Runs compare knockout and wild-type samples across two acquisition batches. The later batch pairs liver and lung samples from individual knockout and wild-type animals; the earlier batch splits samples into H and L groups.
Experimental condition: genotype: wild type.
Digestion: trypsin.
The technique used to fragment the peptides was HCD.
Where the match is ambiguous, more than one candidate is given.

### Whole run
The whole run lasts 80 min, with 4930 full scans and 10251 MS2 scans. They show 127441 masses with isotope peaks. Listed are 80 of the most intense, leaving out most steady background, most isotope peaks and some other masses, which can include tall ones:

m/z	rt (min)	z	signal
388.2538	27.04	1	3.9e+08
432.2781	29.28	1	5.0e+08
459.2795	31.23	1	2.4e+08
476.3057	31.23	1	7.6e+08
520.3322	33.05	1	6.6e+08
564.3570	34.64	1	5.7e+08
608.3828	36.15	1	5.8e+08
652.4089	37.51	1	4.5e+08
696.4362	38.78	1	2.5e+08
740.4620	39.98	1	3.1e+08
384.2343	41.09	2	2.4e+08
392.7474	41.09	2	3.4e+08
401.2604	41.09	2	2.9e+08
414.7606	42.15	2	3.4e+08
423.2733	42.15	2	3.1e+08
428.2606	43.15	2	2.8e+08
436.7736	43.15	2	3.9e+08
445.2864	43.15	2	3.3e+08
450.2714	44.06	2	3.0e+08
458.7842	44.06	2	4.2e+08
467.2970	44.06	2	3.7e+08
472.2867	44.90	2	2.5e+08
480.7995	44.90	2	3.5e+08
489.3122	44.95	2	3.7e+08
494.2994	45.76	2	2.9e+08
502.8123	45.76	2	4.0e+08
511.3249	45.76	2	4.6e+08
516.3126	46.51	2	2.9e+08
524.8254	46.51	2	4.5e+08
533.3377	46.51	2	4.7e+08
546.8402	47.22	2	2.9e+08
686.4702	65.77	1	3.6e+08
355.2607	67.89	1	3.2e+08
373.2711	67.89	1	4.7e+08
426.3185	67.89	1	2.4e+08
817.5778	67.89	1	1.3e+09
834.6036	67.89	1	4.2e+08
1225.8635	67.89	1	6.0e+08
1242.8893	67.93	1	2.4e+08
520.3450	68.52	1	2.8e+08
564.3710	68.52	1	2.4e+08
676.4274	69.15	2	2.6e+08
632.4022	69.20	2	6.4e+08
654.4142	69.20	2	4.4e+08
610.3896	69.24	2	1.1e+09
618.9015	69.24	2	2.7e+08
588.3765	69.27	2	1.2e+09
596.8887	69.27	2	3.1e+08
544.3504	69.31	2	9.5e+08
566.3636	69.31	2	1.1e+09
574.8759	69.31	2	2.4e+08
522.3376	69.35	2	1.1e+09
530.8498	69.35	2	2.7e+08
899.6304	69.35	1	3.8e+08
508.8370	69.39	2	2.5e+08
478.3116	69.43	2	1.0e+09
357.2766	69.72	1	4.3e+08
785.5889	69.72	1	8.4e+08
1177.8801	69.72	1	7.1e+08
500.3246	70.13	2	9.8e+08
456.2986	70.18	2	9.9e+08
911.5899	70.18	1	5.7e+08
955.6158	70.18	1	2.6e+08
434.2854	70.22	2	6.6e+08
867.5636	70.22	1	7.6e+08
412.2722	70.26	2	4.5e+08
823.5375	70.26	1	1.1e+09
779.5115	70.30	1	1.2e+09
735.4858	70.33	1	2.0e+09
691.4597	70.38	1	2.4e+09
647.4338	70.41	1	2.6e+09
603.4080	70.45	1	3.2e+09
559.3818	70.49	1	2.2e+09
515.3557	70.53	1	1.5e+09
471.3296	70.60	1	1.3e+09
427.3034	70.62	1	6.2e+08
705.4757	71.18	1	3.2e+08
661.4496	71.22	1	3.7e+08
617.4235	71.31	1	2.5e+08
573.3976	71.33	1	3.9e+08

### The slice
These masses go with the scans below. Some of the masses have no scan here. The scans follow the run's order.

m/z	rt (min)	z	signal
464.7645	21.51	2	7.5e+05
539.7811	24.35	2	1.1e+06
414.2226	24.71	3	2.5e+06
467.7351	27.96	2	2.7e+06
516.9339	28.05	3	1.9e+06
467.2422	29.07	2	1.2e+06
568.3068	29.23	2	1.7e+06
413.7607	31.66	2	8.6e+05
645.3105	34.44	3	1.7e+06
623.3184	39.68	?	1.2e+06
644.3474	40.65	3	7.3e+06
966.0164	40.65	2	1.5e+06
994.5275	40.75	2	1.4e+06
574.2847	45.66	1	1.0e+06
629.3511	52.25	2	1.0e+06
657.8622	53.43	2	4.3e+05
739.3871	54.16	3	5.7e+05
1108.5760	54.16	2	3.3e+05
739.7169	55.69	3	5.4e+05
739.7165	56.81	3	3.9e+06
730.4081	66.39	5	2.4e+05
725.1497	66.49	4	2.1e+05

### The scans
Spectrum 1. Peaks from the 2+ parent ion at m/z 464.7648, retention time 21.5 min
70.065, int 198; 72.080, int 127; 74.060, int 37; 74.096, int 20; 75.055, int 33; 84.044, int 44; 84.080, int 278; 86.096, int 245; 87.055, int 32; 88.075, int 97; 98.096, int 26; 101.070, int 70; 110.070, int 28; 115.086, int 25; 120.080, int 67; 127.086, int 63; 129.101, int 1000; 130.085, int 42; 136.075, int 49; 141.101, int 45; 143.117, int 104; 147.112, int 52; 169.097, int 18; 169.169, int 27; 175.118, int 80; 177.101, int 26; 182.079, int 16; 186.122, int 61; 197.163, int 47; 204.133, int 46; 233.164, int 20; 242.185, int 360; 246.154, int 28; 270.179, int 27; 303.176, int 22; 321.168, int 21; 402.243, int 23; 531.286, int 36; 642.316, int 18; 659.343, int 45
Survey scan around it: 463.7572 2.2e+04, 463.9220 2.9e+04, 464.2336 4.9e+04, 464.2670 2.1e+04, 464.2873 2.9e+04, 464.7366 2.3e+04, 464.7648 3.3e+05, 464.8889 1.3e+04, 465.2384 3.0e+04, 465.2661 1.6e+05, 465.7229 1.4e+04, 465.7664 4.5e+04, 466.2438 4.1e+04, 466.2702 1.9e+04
Identified fragments: 72.080 immonium V, 84.044 immonium E-H2O, 86.096 immonium L/I, 101.070 immonium Q, 129.101 a1, 175.118 y1, 242.185 a2, 270.179 b2, 303.176 y2, 321.168 y5-H2O^2, 402.243 y3, 531.286 y4, 642.316 y5-NH3, 659.343 y5
Possible sequences: {"(cam)-VLQEVQR": "70%", "another sequence or form": "30%"}

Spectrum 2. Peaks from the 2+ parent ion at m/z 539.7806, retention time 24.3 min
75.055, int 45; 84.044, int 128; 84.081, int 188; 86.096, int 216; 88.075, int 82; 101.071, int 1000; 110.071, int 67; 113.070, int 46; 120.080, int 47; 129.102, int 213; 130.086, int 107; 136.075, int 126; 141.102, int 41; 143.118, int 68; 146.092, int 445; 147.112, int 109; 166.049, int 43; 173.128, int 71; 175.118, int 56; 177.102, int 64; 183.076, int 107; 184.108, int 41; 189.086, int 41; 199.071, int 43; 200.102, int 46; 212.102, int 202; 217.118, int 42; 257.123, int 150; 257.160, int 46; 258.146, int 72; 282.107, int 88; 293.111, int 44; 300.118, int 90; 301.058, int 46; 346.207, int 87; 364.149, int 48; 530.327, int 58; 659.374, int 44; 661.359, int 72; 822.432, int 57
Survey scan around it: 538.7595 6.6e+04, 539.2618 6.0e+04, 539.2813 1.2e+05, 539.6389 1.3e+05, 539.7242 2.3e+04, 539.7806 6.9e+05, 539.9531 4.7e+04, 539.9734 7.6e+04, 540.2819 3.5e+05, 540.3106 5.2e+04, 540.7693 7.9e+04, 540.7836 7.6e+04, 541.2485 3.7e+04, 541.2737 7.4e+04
Identified fragments: 84.044 immonium E-H2O, 84.081 immonium K-NH3, 86.096 immonium L/I, 101.071 a1, 129.102 y1-H2O, 130.086 y1-NH3, 136.075 immonium Y, 147.112 y1, 200.102 internal-AQ, 257.123 b2, 257.160 y2-H2O, 258.146 y2-NH3, 293.111 internal-YE, 346.207 y3, 364.149 internal-YEA, 530.327 y5, 659.374 y6, 822.432 y7
Possible sequences: {"(cam)-AQYEALAQK": "70%", "another sequence or form": "30%"}

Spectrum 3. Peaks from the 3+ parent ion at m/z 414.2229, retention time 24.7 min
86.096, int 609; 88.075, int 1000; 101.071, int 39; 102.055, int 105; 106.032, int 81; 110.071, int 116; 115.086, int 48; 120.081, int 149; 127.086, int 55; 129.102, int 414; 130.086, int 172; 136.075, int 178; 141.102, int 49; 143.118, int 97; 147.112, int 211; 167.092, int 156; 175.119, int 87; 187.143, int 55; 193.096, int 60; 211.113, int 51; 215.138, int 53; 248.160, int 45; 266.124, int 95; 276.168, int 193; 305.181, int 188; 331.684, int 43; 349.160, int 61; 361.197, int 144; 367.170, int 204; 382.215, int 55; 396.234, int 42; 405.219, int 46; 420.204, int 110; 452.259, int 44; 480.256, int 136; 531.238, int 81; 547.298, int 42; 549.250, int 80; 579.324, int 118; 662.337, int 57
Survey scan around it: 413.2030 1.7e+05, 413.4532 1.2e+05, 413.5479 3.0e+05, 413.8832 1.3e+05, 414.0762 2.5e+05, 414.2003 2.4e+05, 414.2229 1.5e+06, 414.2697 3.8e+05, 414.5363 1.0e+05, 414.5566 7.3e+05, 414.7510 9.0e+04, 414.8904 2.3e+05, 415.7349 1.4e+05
Identified fragments: 86.096 immonium L/I, 102.055 immonium E, 110.071 immonium H, 129.102 y1-H2O, 130.086 y1-NH3, 147.112 y1, 248.160 y2, 266.124 y5-H2O^2, 305.181 y3, 349.160 b3-H2O, 367.170 b3, 420.204 y4, 452.259 a4, 480.256 b4, 531.238 y5-H2O, 549.250 y5, 579.324 b5, 662.337 y6
Possible sequences: {"(cam)-TAHIVLEDGTK": "50%", "TAH(cam)IVLEDGTK": "25%", "another sequence or form": "25%"}
Too few site-determining ions to place the modification firmly.

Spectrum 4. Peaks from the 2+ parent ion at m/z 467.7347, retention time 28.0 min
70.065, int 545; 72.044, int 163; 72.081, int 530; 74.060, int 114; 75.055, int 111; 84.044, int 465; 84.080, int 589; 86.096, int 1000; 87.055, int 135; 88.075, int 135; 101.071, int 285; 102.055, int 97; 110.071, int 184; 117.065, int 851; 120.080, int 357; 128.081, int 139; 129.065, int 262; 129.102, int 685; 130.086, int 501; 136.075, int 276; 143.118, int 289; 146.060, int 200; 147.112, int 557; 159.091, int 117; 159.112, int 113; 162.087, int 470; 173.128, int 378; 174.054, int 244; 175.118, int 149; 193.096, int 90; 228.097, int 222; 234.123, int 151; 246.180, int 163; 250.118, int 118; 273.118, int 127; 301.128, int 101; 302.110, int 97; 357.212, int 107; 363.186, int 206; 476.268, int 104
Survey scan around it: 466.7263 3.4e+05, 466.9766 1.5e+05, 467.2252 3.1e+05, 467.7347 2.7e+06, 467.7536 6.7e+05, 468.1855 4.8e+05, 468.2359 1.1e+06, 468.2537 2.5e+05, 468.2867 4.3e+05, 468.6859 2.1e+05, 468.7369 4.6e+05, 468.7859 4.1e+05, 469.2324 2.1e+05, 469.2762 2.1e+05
Identified fragments: 84.044 immonium E-H2O, 84.080 immonium K-NH3, 86.096 immonium L/I, 101.071 immonium Q, 102.055 immonium E, 117.065 a1, 129.102 y1-H2O, 130.086 y1-NH3, 147.112 y1, 159.091 immonium W, 273.118 b2, 363.186 y3, 476.268 y4
Possible sequences: {"(cam)-SQWLSEK": "50%", "another sequence or form": "50%"}

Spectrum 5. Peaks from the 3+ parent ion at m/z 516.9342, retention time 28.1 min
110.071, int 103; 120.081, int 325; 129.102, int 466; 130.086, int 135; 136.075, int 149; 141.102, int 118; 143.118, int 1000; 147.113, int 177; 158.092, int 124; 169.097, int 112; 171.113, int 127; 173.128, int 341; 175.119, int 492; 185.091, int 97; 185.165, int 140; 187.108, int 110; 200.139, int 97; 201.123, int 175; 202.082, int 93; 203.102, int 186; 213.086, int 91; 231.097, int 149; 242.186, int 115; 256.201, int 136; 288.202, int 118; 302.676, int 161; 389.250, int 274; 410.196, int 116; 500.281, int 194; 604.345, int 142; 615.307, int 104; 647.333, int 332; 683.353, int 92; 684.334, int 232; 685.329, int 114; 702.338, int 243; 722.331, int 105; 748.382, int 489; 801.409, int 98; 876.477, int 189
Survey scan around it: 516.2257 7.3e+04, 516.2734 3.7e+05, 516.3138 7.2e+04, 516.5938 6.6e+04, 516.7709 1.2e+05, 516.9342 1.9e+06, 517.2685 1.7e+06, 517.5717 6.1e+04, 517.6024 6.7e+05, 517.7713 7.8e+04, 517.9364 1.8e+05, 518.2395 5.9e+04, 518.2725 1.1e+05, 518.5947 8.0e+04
Identified fragments: 141.102 b3-H2O^2, 158.092 y1-NH3, 169.097 b2-NH3, 175.119 y1, 288.202 y2, 389.250 y3, 500.281 b5, 615.307 b6, 647.333 y5, 684.334 b7-H2O, 702.338 b7, 748.382 y6, 801.409 b8
Possible sequences: {"KGLNSDSVTEETLR": "99%"}

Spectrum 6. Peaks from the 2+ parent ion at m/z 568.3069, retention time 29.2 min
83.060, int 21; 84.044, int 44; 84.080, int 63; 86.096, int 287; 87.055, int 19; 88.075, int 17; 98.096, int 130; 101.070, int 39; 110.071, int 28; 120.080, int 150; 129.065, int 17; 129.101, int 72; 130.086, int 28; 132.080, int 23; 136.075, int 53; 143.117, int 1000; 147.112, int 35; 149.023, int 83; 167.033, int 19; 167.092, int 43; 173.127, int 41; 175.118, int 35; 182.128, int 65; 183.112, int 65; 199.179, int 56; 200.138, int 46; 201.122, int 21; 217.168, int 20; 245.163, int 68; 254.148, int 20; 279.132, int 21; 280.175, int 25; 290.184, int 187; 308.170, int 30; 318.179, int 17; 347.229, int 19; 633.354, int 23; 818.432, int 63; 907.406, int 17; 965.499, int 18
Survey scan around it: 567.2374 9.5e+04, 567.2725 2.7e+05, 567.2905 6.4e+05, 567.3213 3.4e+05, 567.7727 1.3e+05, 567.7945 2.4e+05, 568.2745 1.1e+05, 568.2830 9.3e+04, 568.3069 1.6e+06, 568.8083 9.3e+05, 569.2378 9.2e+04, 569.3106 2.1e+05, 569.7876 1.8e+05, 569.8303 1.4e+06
Identified fragments: 84.044 immonium Q-NH3, 84.080 immonium K-NH3, 86.096 immonium L/I, 87.055 immonium N, 101.070 immonium Q, 120.080 immonium F, 129.101 y1-H2O, 130.086 y1-NH3, 143.117 a1, 147.112 y1, 173.127 internal-SL-CO, 183.112 internal-SL-H2O, 201.122 internal-SL, 290.184 a2, 318.179 b2, 347.229 y3, 633.354 y6, 818.432 y8, 965.499 y9
Possible sequences: {"(cam)-IFGQANTSLK": "70%", "another sequence or form": "30%"}

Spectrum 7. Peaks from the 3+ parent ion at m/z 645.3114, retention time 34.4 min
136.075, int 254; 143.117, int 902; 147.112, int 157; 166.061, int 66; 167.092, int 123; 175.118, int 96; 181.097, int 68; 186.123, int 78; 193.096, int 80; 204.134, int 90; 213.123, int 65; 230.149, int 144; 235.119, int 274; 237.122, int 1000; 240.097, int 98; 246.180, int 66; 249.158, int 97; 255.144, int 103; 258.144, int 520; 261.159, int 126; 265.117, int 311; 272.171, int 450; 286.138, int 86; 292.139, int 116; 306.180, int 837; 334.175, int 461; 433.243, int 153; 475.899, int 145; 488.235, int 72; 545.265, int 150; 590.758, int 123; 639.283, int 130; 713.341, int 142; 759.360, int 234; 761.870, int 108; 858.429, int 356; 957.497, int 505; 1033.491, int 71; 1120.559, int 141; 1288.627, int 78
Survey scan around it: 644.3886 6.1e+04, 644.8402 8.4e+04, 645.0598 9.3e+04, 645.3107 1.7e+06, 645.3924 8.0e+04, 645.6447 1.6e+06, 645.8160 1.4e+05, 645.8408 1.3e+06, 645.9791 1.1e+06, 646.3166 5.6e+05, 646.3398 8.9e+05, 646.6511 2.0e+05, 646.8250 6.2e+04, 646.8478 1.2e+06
Identified fragments: 136.075 immonium Y, 186.123 y2-H2O, 204.134 y2, 237.122 a2, 265.117 b2, 713.341 y13^2, 761.870 y14^2, 1288.627 y12
Possible sequences: {"TYFPHFDVSH(cam)GSAQVKG": "30%", "another sequence or form": "70%"}

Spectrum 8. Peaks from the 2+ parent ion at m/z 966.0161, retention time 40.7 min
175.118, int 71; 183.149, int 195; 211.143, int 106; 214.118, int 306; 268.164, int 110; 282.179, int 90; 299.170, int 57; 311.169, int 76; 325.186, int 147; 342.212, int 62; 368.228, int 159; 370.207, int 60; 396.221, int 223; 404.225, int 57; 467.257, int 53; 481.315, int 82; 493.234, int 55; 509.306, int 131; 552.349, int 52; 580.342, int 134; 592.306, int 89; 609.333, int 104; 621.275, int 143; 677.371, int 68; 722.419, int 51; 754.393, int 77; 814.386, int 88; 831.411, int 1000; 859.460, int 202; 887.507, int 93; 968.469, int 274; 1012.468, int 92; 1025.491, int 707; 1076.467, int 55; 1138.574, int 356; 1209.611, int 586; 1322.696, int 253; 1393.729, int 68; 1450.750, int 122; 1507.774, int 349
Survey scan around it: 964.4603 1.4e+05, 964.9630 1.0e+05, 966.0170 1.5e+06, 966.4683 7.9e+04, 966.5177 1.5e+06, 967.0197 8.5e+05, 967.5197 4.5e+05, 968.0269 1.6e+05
Identified fragments: 175.118 y1, 183.149 internal-PL-CO, 211.143 internal-PL, 214.118 b2, 268.164 internal-PLG, 299.170 internal-LGGA, 311.169 b3, 325.186 internal-NPL, 396.221 internal-PLGGA, 404.225 y4, 509.306 internal-PLGGAI, 592.306 b7-NH3, 609.333 b7, 621.275 y6, 722.419 b8, 754.393 y16^2, 814.386 y8-NH3, 831.411 y8, 859.460 y18^2, 968.469 y9, 1025.491 y10, 1138.574 y11, 1209.611 y12, 1322.696 y13, 1393.729 y14, 1450.750 y15, 1507.774 y16
Possible sequences: {"VNPLGGAIALGHPLGC(cam)TGAR": "99%"}

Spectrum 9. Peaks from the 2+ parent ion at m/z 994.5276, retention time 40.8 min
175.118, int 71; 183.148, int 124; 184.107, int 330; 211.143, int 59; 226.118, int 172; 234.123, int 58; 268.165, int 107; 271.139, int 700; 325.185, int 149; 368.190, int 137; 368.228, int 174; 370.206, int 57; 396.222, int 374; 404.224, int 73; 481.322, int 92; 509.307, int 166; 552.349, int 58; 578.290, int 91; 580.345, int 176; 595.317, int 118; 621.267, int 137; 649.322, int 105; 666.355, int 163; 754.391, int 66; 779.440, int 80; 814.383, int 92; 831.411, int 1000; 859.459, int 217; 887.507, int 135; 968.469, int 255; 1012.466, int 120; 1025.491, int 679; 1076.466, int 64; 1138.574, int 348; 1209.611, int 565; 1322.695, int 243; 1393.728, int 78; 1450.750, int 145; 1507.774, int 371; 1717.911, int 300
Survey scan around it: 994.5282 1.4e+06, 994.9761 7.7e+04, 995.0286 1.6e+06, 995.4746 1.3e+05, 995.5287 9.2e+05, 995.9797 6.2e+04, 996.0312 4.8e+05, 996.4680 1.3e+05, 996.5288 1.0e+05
Compared with scan 8, this peptide measures about 57.02 Da heavier. Shared peaks include that scan's y11, y12, y13, y14, y15, y16, y16^2 and y18^2. Shifted by that mass: scan 8's b2 to 271.139, b3 to 368.190, b7 to 666.355, b8 to 779.440.
Identified fragments: 175.118 y1, 183.148 internal-PL-CO, 211.143 internal-PL, 268.165 internal-PLG, 271.139 b2, 325.185 internal-NPL, 368.190 b3, 396.222 internal-PLGGA, 404.224 y4, 509.307 internal-PLGGAI, 578.290 b6-NH3, 595.317 b6, 649.322 b7-NH3, 666.355 b7, 754.391 y16^2, 779.440 b8, 814.383 y8-NH3, 831.411 y8, 859.459 y18^2, 968.469 y9, 1025.491 y10, 1138.574 y11, 1209.611 y12, 1322.695 y13, 1393.728 y14, 1450.750 y15, 1507.774 y16, 1717.911 y18
Possible sequences: {"(cam)-VNPLGGAIALGHPLGC(cam)TGAR": "60%", "another sequence or form": "40%"}

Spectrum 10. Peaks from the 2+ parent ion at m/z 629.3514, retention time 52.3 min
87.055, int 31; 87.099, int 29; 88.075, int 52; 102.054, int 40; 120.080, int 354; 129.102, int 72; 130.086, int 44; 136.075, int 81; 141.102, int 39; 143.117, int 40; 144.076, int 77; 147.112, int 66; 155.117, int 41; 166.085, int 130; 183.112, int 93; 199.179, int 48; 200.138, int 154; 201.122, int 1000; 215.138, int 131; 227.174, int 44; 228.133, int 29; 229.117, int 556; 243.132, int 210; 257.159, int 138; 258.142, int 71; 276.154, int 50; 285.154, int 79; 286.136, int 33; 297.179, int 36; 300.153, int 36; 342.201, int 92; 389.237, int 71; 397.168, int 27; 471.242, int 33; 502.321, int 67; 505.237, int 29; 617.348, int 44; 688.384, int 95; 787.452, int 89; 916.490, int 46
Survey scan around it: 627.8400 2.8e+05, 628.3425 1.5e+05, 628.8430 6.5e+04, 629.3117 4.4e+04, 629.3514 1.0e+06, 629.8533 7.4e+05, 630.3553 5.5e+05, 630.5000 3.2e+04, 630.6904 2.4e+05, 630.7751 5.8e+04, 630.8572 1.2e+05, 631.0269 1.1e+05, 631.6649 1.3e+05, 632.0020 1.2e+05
Identified fragments: 102.054 immonium E, 129.102 y1-H2O, 130.086 y1-NH3, 147.112 y1, 199.179 internal-LL-CO, 201.122 a2, 215.138 internal-LE-CO, 227.174 internal-LL, 229.117 b2, 243.132 internal-LE, 258.142 y2-H2O, 276.154 y2, 286.136 internal-VAD, 300.153 internal-EVA, 342.201 b3, 389.237 y3, 471.242 b4, 502.321 y4, 617.348 y5, 688.384 y6, 787.452 y7, 916.490 y8
Possible sequences: {"DLLEVADILEK": "99%"}

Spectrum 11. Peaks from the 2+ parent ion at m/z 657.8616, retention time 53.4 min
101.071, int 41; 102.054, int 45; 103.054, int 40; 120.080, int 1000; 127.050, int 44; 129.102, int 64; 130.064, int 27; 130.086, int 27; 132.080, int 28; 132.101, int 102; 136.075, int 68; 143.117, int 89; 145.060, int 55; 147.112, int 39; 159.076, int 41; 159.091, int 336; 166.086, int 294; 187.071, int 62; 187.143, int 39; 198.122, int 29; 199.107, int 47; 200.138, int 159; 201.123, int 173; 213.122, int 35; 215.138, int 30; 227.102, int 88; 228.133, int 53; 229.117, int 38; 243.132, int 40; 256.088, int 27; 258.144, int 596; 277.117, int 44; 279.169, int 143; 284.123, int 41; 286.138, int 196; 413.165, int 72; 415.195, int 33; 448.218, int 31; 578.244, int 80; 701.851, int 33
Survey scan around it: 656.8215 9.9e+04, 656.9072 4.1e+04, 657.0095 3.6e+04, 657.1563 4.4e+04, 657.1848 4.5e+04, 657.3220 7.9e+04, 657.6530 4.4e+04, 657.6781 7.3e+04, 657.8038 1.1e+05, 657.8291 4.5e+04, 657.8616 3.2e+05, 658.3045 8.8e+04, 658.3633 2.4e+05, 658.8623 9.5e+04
Identified fragments: none
Possible sequences: none found

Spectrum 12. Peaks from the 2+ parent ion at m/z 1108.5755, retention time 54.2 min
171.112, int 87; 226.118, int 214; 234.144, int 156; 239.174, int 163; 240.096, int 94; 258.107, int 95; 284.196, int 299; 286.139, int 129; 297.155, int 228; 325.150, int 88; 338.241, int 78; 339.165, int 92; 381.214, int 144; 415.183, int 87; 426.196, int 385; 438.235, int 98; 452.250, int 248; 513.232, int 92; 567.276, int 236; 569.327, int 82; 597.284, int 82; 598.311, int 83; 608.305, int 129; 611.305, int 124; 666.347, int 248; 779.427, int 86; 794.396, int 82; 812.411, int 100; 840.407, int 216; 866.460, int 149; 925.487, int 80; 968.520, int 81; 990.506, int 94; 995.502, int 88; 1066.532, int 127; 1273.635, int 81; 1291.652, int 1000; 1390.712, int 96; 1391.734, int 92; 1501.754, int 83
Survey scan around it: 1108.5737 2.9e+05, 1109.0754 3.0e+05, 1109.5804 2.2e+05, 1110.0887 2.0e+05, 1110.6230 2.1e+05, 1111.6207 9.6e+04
Identified fragments: 171.112 b2, 226.118 internal-PQ, 234.144 y2, 240.096 internal-EQ-H2O, 258.107 internal-EQ, 284.196 b3, 286.139 internal-LGD, 297.155 internal-PQA, 381.214 y3, 415.183 internal-LGDE, 426.196 internal-PQAE, 452.250 y4, 513.232 internal-PQAES, 567.276 y5, 569.327 b6, 666.347 y6, 779.427 y7, 866.460 y8, 925.487 b9, 995.502 y9, 1066.532 y10, 1273.635 y12-H2O, 1291.652 y12, 1390.712 y13, 1501.754 y14-NH3
Possible sequences: {"LGLLGDEQVPQAESIVDAFSK": "99%"}

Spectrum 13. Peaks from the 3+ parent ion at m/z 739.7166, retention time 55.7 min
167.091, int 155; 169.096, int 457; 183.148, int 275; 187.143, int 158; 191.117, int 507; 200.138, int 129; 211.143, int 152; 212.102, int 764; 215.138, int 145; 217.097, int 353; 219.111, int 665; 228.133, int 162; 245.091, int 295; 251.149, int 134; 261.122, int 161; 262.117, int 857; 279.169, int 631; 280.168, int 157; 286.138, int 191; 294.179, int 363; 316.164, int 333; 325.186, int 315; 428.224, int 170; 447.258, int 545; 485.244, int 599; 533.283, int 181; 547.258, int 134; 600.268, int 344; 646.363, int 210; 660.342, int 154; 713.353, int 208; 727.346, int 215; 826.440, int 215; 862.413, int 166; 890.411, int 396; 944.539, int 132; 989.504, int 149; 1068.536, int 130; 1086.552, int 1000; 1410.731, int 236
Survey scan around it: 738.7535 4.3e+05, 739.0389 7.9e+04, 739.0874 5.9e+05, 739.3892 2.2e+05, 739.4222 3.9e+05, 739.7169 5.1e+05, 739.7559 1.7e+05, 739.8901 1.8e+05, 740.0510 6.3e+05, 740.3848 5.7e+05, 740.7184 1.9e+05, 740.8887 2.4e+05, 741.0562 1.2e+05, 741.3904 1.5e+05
Identified fragments: 245.091 b2-NH3, 262.117 b2, 286.138 internal-GLD, 325.186 internal-PNL, 428.224 y3, 485.244 y4, 600.268 y5, 713.353 y6, 826.440 y7, 989.504 y8, 1068.536 y9-H2O, 1086.552 y9, 1410.731 y12
Possible sequences: {"FNLGLDFPNLPYLIDGSH(cam)K": "70%", "another sequence or form": "30%"}

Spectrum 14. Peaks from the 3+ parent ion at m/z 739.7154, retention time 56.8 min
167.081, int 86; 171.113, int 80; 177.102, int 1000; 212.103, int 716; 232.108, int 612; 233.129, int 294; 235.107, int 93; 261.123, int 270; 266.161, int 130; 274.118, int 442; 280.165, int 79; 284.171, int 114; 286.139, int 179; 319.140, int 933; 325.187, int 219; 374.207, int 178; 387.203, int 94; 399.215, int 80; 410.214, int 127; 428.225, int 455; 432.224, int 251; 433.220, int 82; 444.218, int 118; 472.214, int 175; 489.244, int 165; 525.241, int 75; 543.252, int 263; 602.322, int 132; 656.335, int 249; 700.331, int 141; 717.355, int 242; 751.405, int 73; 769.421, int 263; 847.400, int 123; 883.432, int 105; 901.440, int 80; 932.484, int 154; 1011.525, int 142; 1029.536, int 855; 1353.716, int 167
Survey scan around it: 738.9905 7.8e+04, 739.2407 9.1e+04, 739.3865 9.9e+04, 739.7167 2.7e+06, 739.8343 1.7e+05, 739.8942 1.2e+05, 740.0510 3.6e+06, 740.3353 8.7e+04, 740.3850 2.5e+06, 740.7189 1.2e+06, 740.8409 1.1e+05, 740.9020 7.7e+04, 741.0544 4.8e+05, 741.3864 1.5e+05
Identified fragments: 171.113 internal-LG, 177.102 a1, 212.103 internal-PN, 233.129 internal-PY-CO, 261.123 internal-PY, 266.161 y2-H2O, 284.171 y2, 286.139 internal-GLD, 319.140 b2, 325.187 internal-PNL, 374.207 internal-LPY, 410.214 y4-H2O, 428.225 y4, 432.224 b3, 472.214 b4-NH3, 489.244 b4, 525.241 y5-H2O, 543.252 y5, 602.322 internal-PYLID, 656.335 y6, 700.331 b6-NH3, 717.355 b6, 751.405 y7-H2O, 769.421 y7, 847.400 b7-NH3, 932.484 y8, 1011.525 y9-H2O, 1029.536 y9, 1353.716 y12
Possible sequences: {"(cam)-FNLGLDFPNLPYLIDGSHK": "75%", "another sequence or form": "25%"}

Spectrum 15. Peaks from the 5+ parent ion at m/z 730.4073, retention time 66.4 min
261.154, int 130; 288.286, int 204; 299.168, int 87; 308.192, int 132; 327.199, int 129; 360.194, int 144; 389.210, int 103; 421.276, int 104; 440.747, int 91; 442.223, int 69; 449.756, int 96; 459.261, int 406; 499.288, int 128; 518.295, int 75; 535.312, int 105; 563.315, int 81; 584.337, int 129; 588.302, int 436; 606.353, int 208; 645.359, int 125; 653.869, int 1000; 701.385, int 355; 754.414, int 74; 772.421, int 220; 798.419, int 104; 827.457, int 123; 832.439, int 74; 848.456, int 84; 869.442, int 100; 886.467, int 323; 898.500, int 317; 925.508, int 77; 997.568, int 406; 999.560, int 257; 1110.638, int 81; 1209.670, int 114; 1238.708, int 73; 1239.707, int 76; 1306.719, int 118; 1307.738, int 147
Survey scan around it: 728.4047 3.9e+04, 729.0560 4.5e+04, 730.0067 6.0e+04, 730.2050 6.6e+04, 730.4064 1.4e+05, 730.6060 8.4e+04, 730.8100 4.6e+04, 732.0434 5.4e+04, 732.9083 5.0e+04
Identified fragments: 299.168 internal-LNA, 308.192 internal-LPP, 327.199 internal-GAVV, 360.194 y3, 421.276 internal-LPPI, 440.747 b10-H2O^2, 442.223 internal-VDVQ, 449.756 b10^2, 459.261 y4, 499.288 b11^2, 584.337 b13^2, 588.302 y5, 606.353 internal-PPILNA, 645.359 y12-NH3^2, 653.869 y12^2, 701.385 y6, 754.414 y7-H2O, 772.421 y7, 827.457 b9, 869.442 y8-NH3, 886.467 y8, 898.500 b10, 997.568 b11, 1110.638 b12, 1209.670 y11, 1238.708 b14, 1239.707 b14 13C, 1306.719 y12
Possible sequences: {"AGATTGRIVAVIGAVVDVQFDEGLPPILNALEVQGR via the M+2 peak": "50%", "AGTATGRIVAVIGAVVDVQFDEGLPPILNALEVQGR via the M+2 peak": "40%"}
Different peptides fit this precursor.

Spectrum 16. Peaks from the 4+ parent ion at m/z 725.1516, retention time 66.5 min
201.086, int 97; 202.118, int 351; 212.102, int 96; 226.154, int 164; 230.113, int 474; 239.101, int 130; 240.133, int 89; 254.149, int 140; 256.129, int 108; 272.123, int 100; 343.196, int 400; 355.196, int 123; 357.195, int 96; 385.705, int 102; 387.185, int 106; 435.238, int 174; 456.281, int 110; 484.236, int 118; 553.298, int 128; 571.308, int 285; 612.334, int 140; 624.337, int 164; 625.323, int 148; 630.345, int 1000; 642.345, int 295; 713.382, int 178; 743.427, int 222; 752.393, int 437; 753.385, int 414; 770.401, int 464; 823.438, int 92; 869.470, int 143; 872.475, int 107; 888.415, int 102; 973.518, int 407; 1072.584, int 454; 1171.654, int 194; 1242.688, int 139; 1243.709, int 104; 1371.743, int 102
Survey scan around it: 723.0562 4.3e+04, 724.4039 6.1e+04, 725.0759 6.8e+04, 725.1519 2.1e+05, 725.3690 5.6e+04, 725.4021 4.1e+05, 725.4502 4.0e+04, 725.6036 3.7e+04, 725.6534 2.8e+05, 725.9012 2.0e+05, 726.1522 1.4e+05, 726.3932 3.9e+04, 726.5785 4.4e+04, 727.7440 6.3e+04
Identified fragments: 201.086 internal-AE, 202.118 a2, 212.102 b2-H2O, 226.154 internal-PK, 230.113 b2, 272.123 internal-AEA, 343.196 b3, 355.196 internal-PKE, 387.185 y3-H2O, 456.281 b4, 484.236 internal-PKEE, 553.298 b5-H2O, 571.308 b5, 612.334 y5-H2O, 624.337 b6-H2O, 630.345 y5, 642.345 b6, 713.382 b7, 743.427 y6, 752.393 b8-H2O, 770.401 b8, 869.470 b9, 872.475 y7, 973.518 y8, 1072.584 y9, 1171.654 y10, 1242.688 y11, 1371.743 y12
Possible sequences: {"(cam)-TALLDAAGVASLLTTAEAVVTEIPKEEK": "75%", "another sequence or form": "25%"}

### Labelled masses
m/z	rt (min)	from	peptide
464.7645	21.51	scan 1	(cam)-VLQEVQR (uncertain)
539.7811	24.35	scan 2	(cam)-AQYEALAQK (uncertain)
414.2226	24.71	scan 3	(cam)-TAHIVLEDGTK (only a guess)
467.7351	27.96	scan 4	(cam)-SQWLSEK (uncertain)
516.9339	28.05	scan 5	KGLNSDSVTEETLR
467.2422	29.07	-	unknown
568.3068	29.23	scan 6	(cam)-IFGQANTSLK (uncertain)
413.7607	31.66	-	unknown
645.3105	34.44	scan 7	TYFPHFDVSH(cam)GSAQVKG (only a guess)
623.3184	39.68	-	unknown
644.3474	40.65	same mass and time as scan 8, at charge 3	VNPLGGAIALGHPLGC(cam)TGAR
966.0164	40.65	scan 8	VNPLGGAIALGHPLGC(cam)TGAR
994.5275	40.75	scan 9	(cam)-VNPLGGAIALGHPLGC(cam)TGAR (uncertain)
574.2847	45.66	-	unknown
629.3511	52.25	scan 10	DLLEVADILEK
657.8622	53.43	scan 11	unknown
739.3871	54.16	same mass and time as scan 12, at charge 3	LGLLGDEQVPQAESIVDAFSK
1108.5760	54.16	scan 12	LGLLGDEQVPQAESIVDAFSK
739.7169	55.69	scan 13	FNLGLDFPNLPYLIDGSH(cam)K (uncertain)
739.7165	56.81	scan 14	(cam)-FNLGLDFPNLPYLIDGSHK (uncertain)
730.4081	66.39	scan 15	AGATTGRIVAVIGAVVDVQFDEGLPPILNALEVQGR via the M+2 peak (only a guess)
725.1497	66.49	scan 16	(cam)-TALLDAAGVASLLTTAEAVVTEIPKEEK (uncertain)